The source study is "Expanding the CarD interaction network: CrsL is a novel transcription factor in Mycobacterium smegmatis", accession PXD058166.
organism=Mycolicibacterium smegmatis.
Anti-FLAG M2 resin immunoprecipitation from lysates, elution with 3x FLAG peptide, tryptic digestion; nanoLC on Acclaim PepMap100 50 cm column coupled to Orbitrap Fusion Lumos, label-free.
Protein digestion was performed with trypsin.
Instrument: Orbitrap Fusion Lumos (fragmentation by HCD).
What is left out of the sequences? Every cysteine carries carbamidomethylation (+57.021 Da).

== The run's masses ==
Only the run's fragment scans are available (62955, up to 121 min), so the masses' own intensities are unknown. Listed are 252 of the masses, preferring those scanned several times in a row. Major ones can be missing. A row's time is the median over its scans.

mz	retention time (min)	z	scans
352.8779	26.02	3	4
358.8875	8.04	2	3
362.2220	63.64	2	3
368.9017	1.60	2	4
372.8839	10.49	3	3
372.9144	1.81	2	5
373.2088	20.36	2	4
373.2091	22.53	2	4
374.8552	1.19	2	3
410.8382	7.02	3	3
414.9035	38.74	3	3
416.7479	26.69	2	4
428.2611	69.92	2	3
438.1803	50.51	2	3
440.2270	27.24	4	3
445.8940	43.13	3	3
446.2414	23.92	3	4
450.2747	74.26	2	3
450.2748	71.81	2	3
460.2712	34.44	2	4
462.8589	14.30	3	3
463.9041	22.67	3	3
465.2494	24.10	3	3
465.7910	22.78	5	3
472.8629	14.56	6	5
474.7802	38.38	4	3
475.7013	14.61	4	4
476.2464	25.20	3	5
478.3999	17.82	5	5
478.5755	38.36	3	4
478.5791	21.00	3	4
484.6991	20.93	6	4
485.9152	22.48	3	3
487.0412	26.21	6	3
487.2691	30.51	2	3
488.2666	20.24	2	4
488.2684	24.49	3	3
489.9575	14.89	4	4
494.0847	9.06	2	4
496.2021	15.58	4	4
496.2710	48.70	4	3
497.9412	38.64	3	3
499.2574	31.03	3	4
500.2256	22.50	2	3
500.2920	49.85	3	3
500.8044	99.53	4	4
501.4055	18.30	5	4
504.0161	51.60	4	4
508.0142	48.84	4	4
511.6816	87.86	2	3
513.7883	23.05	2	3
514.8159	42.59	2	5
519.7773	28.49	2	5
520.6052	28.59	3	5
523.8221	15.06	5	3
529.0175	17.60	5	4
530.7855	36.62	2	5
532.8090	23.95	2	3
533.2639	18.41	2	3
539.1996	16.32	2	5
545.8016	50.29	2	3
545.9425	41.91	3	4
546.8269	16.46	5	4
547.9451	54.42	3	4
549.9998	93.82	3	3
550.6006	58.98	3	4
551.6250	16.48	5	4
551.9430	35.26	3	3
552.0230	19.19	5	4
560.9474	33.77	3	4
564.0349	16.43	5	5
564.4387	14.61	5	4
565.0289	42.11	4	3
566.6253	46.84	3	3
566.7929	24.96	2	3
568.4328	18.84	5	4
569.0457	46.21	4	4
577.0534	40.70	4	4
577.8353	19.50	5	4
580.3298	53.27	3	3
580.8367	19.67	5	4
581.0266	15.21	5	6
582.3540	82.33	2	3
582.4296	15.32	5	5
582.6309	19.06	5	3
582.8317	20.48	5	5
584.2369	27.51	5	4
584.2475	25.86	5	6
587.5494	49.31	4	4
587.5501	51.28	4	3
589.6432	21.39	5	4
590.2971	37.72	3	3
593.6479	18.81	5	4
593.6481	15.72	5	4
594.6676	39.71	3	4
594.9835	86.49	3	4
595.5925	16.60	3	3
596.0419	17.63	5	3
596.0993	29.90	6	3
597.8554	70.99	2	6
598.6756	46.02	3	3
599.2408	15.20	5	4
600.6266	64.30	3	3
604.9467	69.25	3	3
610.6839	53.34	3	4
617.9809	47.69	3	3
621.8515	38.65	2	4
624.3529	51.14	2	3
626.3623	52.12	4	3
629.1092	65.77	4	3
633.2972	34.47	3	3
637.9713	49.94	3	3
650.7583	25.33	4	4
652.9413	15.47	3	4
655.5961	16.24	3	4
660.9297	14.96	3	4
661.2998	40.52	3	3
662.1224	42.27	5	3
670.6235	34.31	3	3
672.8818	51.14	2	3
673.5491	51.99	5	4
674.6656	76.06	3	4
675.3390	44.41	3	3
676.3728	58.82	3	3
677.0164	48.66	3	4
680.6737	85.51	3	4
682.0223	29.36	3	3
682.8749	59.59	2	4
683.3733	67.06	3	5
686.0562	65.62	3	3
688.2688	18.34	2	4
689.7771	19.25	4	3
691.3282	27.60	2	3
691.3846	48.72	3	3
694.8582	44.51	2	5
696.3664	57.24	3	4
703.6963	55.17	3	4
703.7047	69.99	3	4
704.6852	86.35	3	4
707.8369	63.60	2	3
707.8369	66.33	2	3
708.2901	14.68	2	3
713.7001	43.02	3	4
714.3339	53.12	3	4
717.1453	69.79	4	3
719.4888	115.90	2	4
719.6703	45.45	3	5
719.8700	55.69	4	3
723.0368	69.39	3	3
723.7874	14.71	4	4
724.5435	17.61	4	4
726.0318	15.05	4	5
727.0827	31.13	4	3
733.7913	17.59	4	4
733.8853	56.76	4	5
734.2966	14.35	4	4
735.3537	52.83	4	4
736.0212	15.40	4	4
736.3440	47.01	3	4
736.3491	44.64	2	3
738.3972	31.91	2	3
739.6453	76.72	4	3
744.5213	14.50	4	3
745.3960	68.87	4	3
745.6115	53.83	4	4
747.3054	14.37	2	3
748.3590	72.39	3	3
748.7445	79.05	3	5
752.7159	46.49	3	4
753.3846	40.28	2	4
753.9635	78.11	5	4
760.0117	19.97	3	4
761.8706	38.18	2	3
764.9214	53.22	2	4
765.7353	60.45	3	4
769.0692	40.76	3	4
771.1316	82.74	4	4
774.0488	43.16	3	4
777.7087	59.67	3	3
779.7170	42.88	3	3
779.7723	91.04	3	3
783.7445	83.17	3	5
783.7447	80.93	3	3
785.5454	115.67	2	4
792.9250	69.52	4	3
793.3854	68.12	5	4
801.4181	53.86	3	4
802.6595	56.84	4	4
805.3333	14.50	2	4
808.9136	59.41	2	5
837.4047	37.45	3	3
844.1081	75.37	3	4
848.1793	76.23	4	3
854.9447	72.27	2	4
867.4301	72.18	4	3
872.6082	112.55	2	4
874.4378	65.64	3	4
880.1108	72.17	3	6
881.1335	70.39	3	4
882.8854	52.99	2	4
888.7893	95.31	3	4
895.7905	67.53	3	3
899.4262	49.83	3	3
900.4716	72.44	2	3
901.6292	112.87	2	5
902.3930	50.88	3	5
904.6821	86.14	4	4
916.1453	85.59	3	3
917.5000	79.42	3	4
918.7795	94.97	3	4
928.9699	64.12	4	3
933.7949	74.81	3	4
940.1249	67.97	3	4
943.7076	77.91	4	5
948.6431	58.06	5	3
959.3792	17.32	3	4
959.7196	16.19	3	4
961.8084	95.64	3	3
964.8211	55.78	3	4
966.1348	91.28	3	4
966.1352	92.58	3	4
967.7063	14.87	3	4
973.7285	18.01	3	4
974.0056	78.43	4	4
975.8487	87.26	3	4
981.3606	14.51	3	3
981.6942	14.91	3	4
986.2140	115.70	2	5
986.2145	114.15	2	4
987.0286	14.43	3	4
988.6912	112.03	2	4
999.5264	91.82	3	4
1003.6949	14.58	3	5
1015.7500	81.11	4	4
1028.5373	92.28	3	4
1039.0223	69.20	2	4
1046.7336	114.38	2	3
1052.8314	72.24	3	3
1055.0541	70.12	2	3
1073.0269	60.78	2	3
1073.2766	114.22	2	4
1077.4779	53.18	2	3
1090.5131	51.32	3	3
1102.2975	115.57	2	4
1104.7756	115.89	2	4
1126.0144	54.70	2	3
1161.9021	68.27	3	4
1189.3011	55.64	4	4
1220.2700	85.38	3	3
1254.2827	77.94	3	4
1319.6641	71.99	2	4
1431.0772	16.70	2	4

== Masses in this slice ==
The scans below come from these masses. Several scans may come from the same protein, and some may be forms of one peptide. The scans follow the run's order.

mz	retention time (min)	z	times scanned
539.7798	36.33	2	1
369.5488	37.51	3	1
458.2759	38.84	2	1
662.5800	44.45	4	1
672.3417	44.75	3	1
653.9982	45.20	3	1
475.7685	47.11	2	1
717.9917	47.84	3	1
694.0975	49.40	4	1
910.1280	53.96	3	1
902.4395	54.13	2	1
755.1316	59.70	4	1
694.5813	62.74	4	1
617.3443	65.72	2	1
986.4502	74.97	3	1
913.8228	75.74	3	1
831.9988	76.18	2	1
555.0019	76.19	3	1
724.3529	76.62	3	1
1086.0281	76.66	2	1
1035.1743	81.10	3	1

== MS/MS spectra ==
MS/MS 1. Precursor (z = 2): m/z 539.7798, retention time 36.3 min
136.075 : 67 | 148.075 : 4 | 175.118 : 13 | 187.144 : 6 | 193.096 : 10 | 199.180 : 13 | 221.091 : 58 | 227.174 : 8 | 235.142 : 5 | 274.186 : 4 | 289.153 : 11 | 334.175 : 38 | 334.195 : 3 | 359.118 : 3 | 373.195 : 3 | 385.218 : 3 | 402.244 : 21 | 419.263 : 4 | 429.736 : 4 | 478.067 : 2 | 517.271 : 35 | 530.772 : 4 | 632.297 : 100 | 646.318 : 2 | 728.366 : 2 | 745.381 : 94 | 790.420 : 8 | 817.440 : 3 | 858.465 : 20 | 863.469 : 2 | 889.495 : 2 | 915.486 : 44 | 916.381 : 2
Peak labels: 175.118 = y1; 274.186 = y2; 402.244 = y3; 517.271 = y4; 632.297 = y5; 745.381 = y6; 373.195 = y6++; 858.465 = y7; 429.736 = y7++; 915.486 = y8; 221.091 = b2; 334.175 = b3; 385.218 = y3-NH3; 193.096 = a2; 530.772 = p-H2O++; 199.180 = LL-CO internal; 227.174 = LL internal; 359.118 = DDQ internal; 136.075 = immonium Y
Leading candidate: YGLLDDQVR, 99%

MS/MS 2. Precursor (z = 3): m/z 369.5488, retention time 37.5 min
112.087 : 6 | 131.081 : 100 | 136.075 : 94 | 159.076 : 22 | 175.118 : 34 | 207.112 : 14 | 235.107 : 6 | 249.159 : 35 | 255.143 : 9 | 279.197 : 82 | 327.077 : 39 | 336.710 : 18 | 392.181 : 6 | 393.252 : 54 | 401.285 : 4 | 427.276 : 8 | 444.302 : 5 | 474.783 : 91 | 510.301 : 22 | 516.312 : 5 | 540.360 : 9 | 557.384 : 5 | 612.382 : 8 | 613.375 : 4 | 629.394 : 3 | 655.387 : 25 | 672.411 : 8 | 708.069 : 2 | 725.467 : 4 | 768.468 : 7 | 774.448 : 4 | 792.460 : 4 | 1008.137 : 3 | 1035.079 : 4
Peak labels: 175.118 = y1; 444.302 = y3; 557.384 = y4; 279.197 = y4++; 672.411 = y5; 336.710 = y5++; 393.252 = y6++; 474.783 = y7++; 510.301 = y8++; 159.076 = b2; 427.276 = y3-NH3; 540.360 = y4-NH3; 655.387 = y5-NH3; 768.468 = y6-NH3; 131.081 = a2; 207.112 = AY-CO internal; 235.107 = AY internal; 392.181 = YLD internal; 112.087 = immonium R-NH3; 136.075 = immonium Y
Leading candidate: SAYLDLLRR, 99%

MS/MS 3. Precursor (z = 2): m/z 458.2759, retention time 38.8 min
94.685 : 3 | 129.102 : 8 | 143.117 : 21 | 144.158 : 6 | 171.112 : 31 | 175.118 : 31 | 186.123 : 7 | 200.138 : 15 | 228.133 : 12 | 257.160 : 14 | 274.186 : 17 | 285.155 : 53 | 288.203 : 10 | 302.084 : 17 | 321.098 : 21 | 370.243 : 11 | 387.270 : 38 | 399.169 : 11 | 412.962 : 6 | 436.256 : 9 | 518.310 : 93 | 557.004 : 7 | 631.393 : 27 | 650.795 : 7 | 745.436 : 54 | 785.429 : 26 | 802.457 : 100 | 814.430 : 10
Peak labels: 175.118 = y1; 274.186 = y2; 387.270 = y3; 518.310 = y4; 631.393 = y5; 745.436 = y6; 802.457 = y7; 171.112 = b2; 285.155 = b3; 370.243 = y3-NH3; 785.429 = y7-NH3; 143.117 = a2; 257.160 = a3; 200.138 = NL-CO internal; 228.133 = NL internal
Leading candidate: IGNLMLVR, 99%

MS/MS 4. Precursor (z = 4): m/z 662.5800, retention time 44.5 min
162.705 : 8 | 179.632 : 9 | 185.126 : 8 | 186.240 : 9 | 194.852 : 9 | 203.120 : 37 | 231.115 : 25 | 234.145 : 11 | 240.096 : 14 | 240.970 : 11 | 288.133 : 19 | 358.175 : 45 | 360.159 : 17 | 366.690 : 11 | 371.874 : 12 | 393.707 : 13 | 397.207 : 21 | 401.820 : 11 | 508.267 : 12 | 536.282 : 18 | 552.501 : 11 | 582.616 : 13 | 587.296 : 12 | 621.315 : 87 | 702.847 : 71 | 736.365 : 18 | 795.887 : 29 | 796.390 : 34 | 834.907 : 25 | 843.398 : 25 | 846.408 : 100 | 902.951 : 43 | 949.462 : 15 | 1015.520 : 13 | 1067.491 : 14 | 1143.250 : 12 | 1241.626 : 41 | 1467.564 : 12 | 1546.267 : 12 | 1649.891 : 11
Peak labels: 536.282 = y5; 1015.520 = y9; 508.267 = y9++; 1241.626 = y11; 621.315 = y11++; 702.847 = y12++; 795.887 = y13++; 846.408 = y14++; 902.951 = y15++; 231.115 = b2; 360.159 = b3; 843.398 = b7; 203.120 = a2; 288.133 = TW internal; 796.390 = y13++ 13C
Leading candidate: MVELNQQITWYPEHVKDGQFGK, 90%

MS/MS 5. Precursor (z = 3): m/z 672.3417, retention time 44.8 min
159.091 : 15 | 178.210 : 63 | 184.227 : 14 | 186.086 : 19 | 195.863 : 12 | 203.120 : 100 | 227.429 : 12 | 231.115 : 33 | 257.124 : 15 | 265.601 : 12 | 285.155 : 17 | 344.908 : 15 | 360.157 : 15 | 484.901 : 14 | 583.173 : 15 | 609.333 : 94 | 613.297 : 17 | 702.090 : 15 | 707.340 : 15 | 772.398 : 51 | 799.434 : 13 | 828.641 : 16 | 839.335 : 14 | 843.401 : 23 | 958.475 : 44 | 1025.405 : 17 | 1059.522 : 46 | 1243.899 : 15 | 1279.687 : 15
Relative to scan 4, this peptide measures about 632.29 Da lighter. Recurring here: that scan's b2, b3 and b7. Shifted by that mass: scan 4's y11 to 609.333 (y5 here).
Peak labels: 609.333 = y5; 772.398 = y6; 958.475 = y7; 1059.522 = y8; 231.115 = b2; 360.157 = b3; 843.401 = b7; 203.120 = a2; 257.124 = QQ internal; 159.091 = immonium W
Leading candidate: MVELNQQITWYPEHVK, 90%

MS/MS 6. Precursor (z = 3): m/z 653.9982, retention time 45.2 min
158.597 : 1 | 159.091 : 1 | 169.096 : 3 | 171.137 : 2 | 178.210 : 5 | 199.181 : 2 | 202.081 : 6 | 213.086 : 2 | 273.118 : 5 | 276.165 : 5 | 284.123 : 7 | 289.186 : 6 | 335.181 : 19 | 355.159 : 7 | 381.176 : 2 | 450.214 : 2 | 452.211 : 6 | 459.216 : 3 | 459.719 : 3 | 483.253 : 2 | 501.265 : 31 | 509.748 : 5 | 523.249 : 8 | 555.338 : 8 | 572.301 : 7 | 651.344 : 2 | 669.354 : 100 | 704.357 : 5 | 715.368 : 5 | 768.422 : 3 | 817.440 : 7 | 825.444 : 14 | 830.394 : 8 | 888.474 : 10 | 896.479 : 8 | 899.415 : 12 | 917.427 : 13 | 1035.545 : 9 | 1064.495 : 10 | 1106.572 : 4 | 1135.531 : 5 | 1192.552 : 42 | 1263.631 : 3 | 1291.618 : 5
Peak labels: 289.186 = y3; 501.265 = y5; 572.301 = y6; 669.354 = y7; 335.181 = y7++; 768.422 = y8; 825.444 = y9; 896.479 = y10; 555.338 = b4; 715.368 = b5; 830.394 = b6; 917.427 = b7; 459.216 = b7++; 1064.495 = b8; 1135.531 = b9; 1192.552 = b10; 1291.618 = b11; 483.253 = y5-H2O; 651.344 = y7-H2O; 899.415 = b7-H2O; 450.214 = b7-H2O++; 1263.631 = a11; 169.096 = PA internal; 213.086 = PD internal; 284.123 = APD internal; 355.159 = APDA internal; 381.176 = PAPD internal; 452.211 = PAPDA internal; 523.249 = PAPDAA internal; 159.091 = immonium W; 459.719 = b7++ 13C
Leading candidate: RVWLCDSFAGVPAPDAAK, 99%

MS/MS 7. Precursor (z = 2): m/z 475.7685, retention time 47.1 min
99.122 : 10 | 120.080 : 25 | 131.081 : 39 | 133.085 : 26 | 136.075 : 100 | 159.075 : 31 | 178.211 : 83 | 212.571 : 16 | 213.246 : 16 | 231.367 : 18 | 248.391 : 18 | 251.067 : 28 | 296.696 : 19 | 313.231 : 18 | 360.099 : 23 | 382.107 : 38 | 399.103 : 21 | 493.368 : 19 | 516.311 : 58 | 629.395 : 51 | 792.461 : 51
Peak labels: 516.311 = y4; 629.395 = y5; 792.461 = y6; 159.075 = b2; 131.081 = a2; 136.075 = immonium Y
Leading candidate: SAYLDLLR, 90%

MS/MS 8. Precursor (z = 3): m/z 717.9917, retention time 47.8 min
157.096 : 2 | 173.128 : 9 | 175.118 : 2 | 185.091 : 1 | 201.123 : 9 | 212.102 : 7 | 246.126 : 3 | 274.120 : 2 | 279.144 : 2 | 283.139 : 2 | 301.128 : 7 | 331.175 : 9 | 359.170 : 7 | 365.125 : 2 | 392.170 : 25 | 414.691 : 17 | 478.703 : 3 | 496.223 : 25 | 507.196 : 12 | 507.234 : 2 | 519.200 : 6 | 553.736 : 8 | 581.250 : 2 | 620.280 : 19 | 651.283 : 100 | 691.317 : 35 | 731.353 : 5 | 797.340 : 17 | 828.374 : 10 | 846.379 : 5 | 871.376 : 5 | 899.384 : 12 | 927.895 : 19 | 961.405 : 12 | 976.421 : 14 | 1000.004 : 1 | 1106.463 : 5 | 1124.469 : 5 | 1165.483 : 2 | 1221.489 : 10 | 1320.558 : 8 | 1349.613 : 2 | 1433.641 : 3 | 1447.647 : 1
Peak labels: 175.118 = y1; 392.170 = y3; 507.196 = y4; 620.280 = y5; 691.317 = y6; 828.374 = y7; 414.691 = y7++; 496.223 = y8++; 1106.463 = y9; 553.736 = y9++; 1221.489 = y10; 1320.558 = y11; 1433.641 = y12; 797.340 = y13++; 899.384 = y15++; 927.895 = y16++; 976.421 = y17++; 651.283 = y17+++; 201.123 = b2; 173.128 = a2; 157.096 = SP-CO internal; 185.091 = SP internal; 212.102 = PGG internal; 246.126 = CI-CO internal; 274.120 = CI internal; 301.128 = YH internal; 359.170 = PGGF internal; 365.125 = GFC internal; 519.200 = PGGFC internal
Leading candidate: LSPGGFCIVDDYHAIDGCR, 99%

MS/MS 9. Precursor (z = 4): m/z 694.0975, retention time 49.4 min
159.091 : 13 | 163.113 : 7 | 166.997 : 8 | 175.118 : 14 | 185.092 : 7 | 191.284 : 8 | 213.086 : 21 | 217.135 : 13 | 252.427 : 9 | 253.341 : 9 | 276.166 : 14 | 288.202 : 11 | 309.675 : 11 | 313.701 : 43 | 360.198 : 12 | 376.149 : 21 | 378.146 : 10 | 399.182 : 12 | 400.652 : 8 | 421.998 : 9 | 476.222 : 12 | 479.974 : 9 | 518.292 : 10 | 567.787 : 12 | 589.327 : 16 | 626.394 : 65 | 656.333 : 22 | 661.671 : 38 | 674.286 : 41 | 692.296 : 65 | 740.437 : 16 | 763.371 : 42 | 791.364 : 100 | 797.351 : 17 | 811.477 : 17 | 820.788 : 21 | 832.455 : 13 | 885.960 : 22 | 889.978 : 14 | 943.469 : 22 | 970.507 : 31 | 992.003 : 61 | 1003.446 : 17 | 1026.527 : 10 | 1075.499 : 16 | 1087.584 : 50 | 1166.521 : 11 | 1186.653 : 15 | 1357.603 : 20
Peak labels: 175.118 = y1; 288.202 = y2; 626.394 = y5; 313.701 = y5++; 740.437 = y6; 811.477 = y7; 1087.584 = y9; 1186.653 = y10; 885.960 = y15++; 943.469 = y16++; 992.003 = y17++; 661.671 = y17+++; 476.222 = b4; 692.296 = b6; 791.364 = b7; 1003.446 = b9; 674.286 = b6-H2O; 763.371 = a7; 185.092 = PD-CO internal; 213.086 = PD internal; 376.149 = PDY internal
Leading candidate: GRFDESVPDYVGQHVFEANPQIIR, 99%

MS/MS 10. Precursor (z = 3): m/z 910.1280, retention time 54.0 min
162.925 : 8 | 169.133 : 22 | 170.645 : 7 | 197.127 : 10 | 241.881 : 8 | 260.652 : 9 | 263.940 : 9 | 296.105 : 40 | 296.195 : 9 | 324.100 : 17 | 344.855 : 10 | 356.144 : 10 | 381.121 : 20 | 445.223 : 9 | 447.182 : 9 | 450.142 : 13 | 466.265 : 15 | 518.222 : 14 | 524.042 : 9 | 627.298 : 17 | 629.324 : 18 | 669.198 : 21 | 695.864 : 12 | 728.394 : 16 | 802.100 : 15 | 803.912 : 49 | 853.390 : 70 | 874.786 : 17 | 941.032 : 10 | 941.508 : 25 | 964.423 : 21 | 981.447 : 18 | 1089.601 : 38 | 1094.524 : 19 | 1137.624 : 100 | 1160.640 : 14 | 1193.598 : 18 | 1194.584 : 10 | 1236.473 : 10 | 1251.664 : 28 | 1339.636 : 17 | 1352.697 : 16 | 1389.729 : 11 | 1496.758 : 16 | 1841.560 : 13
Peak labels: 853.390 = y7; 981.447 = y8; 1094.524 = y9; 1193.598 = y10; 1389.729 = y12; 627.298 = b7; 1339.636 = b15; 964.423 = y8-NH3; 1194.584 = b13-NH3; 296.195 = PVV internal; 356.144 = PEE internal
Leading candidate: AGEGVVNPDGTLTAGPVVLQPEEYTSK, 60% or none of these, 40%
Probably co-isolated: CYGSTNPVNVVYATFK/2 at m/z 910.44, with 324.100 = b2; 381.121 = b3; 466.265 = y4; 629.324 = y5; 728.394 = y6; 941.508 = y8; 1137.624 = y10; 1251.664 = y11; 1496.758 = y14

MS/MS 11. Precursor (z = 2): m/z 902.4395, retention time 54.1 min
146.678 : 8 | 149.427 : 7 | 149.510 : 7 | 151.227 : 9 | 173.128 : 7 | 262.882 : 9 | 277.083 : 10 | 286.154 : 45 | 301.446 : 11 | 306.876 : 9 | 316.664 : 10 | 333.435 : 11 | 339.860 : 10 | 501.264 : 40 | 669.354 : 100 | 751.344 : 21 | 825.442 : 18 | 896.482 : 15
Against scan 6, this peptide measures about 156.11 Da lighter. Recurring here: scan 6's y5, y7, y9 and y10.
Peak labels: 501.264 = y5; 669.354 = y7; 825.442 = y9; 896.482 = y10; 286.154 = b2; 751.344 = y15-NH3++
Leading candidate: VWLCDSFAGVPAPDAAK, 90%

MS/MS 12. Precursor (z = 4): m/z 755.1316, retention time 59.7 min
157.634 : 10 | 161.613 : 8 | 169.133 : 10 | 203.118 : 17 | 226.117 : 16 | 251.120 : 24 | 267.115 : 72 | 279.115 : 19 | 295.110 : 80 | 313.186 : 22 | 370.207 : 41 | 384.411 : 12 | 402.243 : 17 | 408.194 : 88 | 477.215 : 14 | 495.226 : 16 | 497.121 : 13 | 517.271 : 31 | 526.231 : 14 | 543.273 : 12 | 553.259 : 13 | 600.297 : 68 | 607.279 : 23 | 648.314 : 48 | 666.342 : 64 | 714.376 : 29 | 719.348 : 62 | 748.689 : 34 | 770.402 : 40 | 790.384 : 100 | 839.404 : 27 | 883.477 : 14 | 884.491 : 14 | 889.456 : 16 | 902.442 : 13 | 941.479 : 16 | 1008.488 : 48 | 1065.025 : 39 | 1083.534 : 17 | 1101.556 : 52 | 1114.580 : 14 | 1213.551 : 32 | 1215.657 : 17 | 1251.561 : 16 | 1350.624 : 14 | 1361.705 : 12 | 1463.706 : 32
Peak labels: 402.243 = y3; 517.271 = y4; 648.314 = y5; 719.348 = y6; 790.384 = y7; 889.456 = y8; 941.479 = y17++; 839.404 = b7; 1251.561 = b11; 1350.624 = b12; 1463.706 = b13; 902.442 = b16++; 1008.488 = b18++; 1065.025 = b19++; 1114.580 = b20++; 553.259 = PKDPD internal; 666.342 = PKDPDL internal
Leading candidate: SVHLTDWPEADVLPKDPDLVAAMDQVR, 99%

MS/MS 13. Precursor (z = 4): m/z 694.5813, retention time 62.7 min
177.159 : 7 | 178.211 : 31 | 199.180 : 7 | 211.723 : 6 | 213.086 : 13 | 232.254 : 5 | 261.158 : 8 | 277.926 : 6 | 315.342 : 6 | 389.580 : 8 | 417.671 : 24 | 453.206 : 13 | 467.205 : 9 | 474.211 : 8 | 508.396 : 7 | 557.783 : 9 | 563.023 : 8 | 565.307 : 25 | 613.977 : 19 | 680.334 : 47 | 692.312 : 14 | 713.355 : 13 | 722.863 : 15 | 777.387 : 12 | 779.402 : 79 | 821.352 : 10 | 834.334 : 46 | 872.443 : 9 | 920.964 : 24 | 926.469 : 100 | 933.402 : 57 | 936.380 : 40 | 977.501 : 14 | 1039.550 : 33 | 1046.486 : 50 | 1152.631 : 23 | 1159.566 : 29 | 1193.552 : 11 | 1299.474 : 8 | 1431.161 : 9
Peak labels: 777.387 = y6; 977.501 = y8; 557.783 = y9++; 613.977 = y16+++; 692.312 = b5; 821.352 = b6; 936.380 = b7; 713.355 = y12-H2O++
Leading candidate: SRFWDEDPDAIDTLHTVLEVTCR, 90%

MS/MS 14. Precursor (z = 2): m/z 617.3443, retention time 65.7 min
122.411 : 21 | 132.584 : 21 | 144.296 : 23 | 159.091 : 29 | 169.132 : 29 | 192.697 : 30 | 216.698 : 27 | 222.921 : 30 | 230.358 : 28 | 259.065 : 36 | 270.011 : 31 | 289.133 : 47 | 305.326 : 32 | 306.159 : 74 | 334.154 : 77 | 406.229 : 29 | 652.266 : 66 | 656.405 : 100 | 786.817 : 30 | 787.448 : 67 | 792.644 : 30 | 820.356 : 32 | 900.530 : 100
Peak labels: 656.405 = y6; 787.448 = y7; 900.530 = y8; 334.154 = b2; 306.159 = a2; 159.091 = immonium W
Leading candidate: WFLMASPILR, 90%

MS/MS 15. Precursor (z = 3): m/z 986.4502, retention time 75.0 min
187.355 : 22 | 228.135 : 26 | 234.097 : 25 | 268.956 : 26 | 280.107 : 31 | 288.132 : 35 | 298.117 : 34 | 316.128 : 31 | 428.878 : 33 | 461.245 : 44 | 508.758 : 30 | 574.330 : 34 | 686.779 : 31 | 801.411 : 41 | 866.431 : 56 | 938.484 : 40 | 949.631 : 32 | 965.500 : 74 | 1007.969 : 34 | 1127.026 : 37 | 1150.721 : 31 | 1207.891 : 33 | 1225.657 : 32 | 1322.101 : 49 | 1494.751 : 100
Peak labels: 461.245 = y4; 574.330 = y5; 866.431 = y7; 965.500 = y8; 1225.657 = y10; 1494.751 = y13; 316.128 = b2; 298.117 = b2-H2O; 288.132 = a2
Leading candidate: EWFDGASGEEAHFPGDFIVEYIGQTR, 90%

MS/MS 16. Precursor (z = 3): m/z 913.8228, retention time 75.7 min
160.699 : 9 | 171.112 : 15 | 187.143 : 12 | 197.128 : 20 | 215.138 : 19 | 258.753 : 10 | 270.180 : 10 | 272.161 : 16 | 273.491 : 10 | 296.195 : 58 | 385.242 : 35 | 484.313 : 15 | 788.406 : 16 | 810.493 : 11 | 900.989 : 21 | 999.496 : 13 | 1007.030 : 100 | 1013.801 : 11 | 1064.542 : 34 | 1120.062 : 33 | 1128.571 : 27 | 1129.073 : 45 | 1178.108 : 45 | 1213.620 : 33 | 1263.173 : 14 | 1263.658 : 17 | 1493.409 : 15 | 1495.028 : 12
Peak labels: 788.406 = y7; 900.989 = y16++; 1007.030 = y18++; 1064.542 = y19++; 1128.571 = y20++; 1178.108 = y21++; 1213.620 = y22++; 215.138 = b2; 385.242 = b4; 484.313 = b5; 1120.062 = y20-NH3++; 197.128 = b2-H2O; 296.195 = b3-H2O; 187.143 = a2; 171.112 = VA internal; 270.180 = VAV internal; 272.161 = TVA internal; 1129.073 = y20++ 13C
Leading candidate: LTVAVQDPDSLRPFADLIADELNVK, 90%

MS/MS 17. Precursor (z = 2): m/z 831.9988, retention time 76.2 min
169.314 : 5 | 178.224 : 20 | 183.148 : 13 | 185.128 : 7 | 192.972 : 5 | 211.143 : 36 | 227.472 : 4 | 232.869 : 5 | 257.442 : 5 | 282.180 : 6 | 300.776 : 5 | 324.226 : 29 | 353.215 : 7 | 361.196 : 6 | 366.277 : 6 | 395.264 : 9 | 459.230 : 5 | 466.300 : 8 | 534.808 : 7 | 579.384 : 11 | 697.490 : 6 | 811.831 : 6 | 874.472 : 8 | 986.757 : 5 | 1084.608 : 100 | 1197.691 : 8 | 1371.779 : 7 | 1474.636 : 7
Peak labels: 361.196 = y2; 874.472 = y7; 1084.608 = y9; 1197.691 = y10; 185.128 = b2; 353.215 = b4; 466.300 = b5; 579.384 = b6; 183.148 = PL-CO internal; 211.143 = PL internal; 282.180 = APL internal; 324.226 = PLL internal; 395.264 = APLL internal
Leading candidate: LAAPLLPLATEVIWR, 90%

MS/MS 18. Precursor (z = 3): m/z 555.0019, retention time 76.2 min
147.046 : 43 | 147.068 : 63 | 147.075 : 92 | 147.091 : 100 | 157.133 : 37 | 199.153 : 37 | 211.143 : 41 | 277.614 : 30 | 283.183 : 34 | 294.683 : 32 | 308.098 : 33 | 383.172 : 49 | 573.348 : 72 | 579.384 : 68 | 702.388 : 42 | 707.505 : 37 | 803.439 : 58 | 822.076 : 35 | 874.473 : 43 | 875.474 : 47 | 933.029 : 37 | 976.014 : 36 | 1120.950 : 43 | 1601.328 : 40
Peak labels: 573.348 = y4; 702.388 = y5; 803.439 = y6; 874.473 = y7; 579.384 = b6; 157.133 = a2; 875.474 = y7 13C
Leading candidate: LAAPLLPLATEVIWR, 90%

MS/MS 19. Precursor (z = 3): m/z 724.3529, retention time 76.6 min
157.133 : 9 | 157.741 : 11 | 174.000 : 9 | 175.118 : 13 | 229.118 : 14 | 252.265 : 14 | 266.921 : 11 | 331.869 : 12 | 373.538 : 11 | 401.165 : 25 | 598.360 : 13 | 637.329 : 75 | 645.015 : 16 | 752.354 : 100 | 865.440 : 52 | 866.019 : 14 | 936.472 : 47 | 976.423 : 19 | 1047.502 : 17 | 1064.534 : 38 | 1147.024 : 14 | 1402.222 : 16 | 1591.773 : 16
Peak labels: 175.118 = y1; 637.329 = y5; 752.354 = y6; 865.440 = y7; 936.472 = y8; 1064.534 = y9; 229.118 = b2; 401.165 = b4; 1047.502 = y9-NH3; 976.423 = b9-H2O
Leading candidate: LDGDLYESTIQALDGLYER, 99%

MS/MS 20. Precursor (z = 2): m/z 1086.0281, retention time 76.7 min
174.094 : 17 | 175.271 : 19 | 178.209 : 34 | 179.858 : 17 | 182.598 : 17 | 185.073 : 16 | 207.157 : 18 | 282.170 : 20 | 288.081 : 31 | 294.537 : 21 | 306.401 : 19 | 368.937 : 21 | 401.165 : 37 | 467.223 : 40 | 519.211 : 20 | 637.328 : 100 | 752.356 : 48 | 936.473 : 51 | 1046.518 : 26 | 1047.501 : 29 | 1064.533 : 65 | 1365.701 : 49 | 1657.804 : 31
The same neutral mass as scan 19, at another charge and at about the same time. The peaks in common include that scan's b4, y5, y6, y8 and y9.
Peak labels: 467.223 = y3; 637.328 = y5; 752.356 = y6; 936.473 = y8; 1064.533 = y9; 1365.701 = y12; 1657.804 = y14; 401.165 = b4; 1046.518 = y9-H2O; 1047.501 = y9-NH3; 288.081 = DGD internal
Leading candidate: LDGDLYESTIQALDGLYER, 90%

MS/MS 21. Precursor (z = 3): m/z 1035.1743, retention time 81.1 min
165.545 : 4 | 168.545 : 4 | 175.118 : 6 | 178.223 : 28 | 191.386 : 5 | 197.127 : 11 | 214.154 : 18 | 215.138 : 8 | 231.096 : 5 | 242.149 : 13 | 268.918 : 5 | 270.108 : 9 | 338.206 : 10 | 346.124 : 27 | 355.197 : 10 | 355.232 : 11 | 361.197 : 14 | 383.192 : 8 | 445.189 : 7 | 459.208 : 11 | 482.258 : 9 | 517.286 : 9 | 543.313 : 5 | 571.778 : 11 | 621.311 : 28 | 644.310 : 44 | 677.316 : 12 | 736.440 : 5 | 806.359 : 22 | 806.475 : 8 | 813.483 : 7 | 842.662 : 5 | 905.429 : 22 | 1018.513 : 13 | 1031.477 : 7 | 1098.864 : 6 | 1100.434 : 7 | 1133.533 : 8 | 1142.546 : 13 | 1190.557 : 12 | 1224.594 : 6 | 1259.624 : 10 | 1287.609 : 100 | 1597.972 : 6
Peak labels: 175.118 = y1; 361.197 = y2; 517.286 = y4; 677.316 = y5; 806.359 = y6; 905.429 = y7; 1018.513 = y8; 1133.533 = y9; 1190.557 = y10; 1287.609 = y11; 644.310 = y11++; 215.138 = b2; 543.313 = b5; 1259.624 = b11; 197.127 = b2-H2O; 1142.546 = b10-H2O; 214.154 = LQ-CO internal; 231.096 = ET internal; 242.149 = LQ internal; 270.108 = PGD internal; 346.124 = TED internal; 383.192 = PGDL internal; 445.189 = TEDV internal; 459.208 = ITED internal; 482.258 = PGDLV internal
Leading candidate: LTSLQQCVETVITEDVPGDLVECGVWR, 99%

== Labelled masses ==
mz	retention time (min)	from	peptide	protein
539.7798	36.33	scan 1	YGLLDDQVR	rmt4
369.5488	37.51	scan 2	SAYLDLLRR	rmt4
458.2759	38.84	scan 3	IGNLMLVR	rmt4
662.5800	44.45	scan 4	MVELNQQITWYPEHVKDGQFGK	ileS
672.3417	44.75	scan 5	MVELNQQITWYPEHVK	ileS
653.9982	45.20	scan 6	RVWLCDSFAGVPAPDAAK	rmt4
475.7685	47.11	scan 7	SAYLDLLR	rmt4
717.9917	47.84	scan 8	LSPGGFCIVDDYHAIDGCR	rmt4
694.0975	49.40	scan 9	GRFDESVPDYVGQHVFEANPQIIR	ileS
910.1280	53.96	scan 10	AGEGVVNPDGTLTAGPVVLQPEEYTSK (uncertain)	ileS, if the peptide is right
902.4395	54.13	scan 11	VWLCDSFAGVPAPDAAK	rmt4
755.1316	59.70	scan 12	SVHLTDWPEADVLPKDPDLVAAMDQVR	ileS
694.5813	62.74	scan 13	SRFWDEDPDAIDTLHTVLEVTCR	ileS
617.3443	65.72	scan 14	WFLMASPILR	ileS
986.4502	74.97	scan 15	EWFDGASGEEAHFPGDFIVEYIGQTR	ileS
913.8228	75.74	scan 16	LTVAVQDPDSLRPFADLIADELNVK	ileS
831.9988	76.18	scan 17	LAAPLLPLATEVIWR	ileS
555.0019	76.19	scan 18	LAAPLLPLATEVIWR	ileS
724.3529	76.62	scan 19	LDGDLYESTIQALDGLYER	rmt4
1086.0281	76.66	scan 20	LDGDLYESTIQALDGLYER	rmt4
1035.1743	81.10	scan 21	LTSLQQCVETVITEDVPGDLVECGVWR	rmt4

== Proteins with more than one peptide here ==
- Scans 1, 2, 3, 6, 7, 8, 11, 19, 20 and 21: 9 peptides of Rmt4 (rmt4, Q2YHI1). These scans cover residues 8-16, 41-48, 76-102, 122-139, 169-177 and 200-237 of its 266 residues.
- Scans 4, 5, 9, 12, 13, 14, 15, 16, 17 and 18: 9 peptides of Isoleucine--tRNA ligase (ileS, A0QX46). These scans cover residues 355-378, 433-454, 558-583, 643-652, 747-784, 791-817 and 841-865 of its 1040 residues. Scan 10 may belong here too.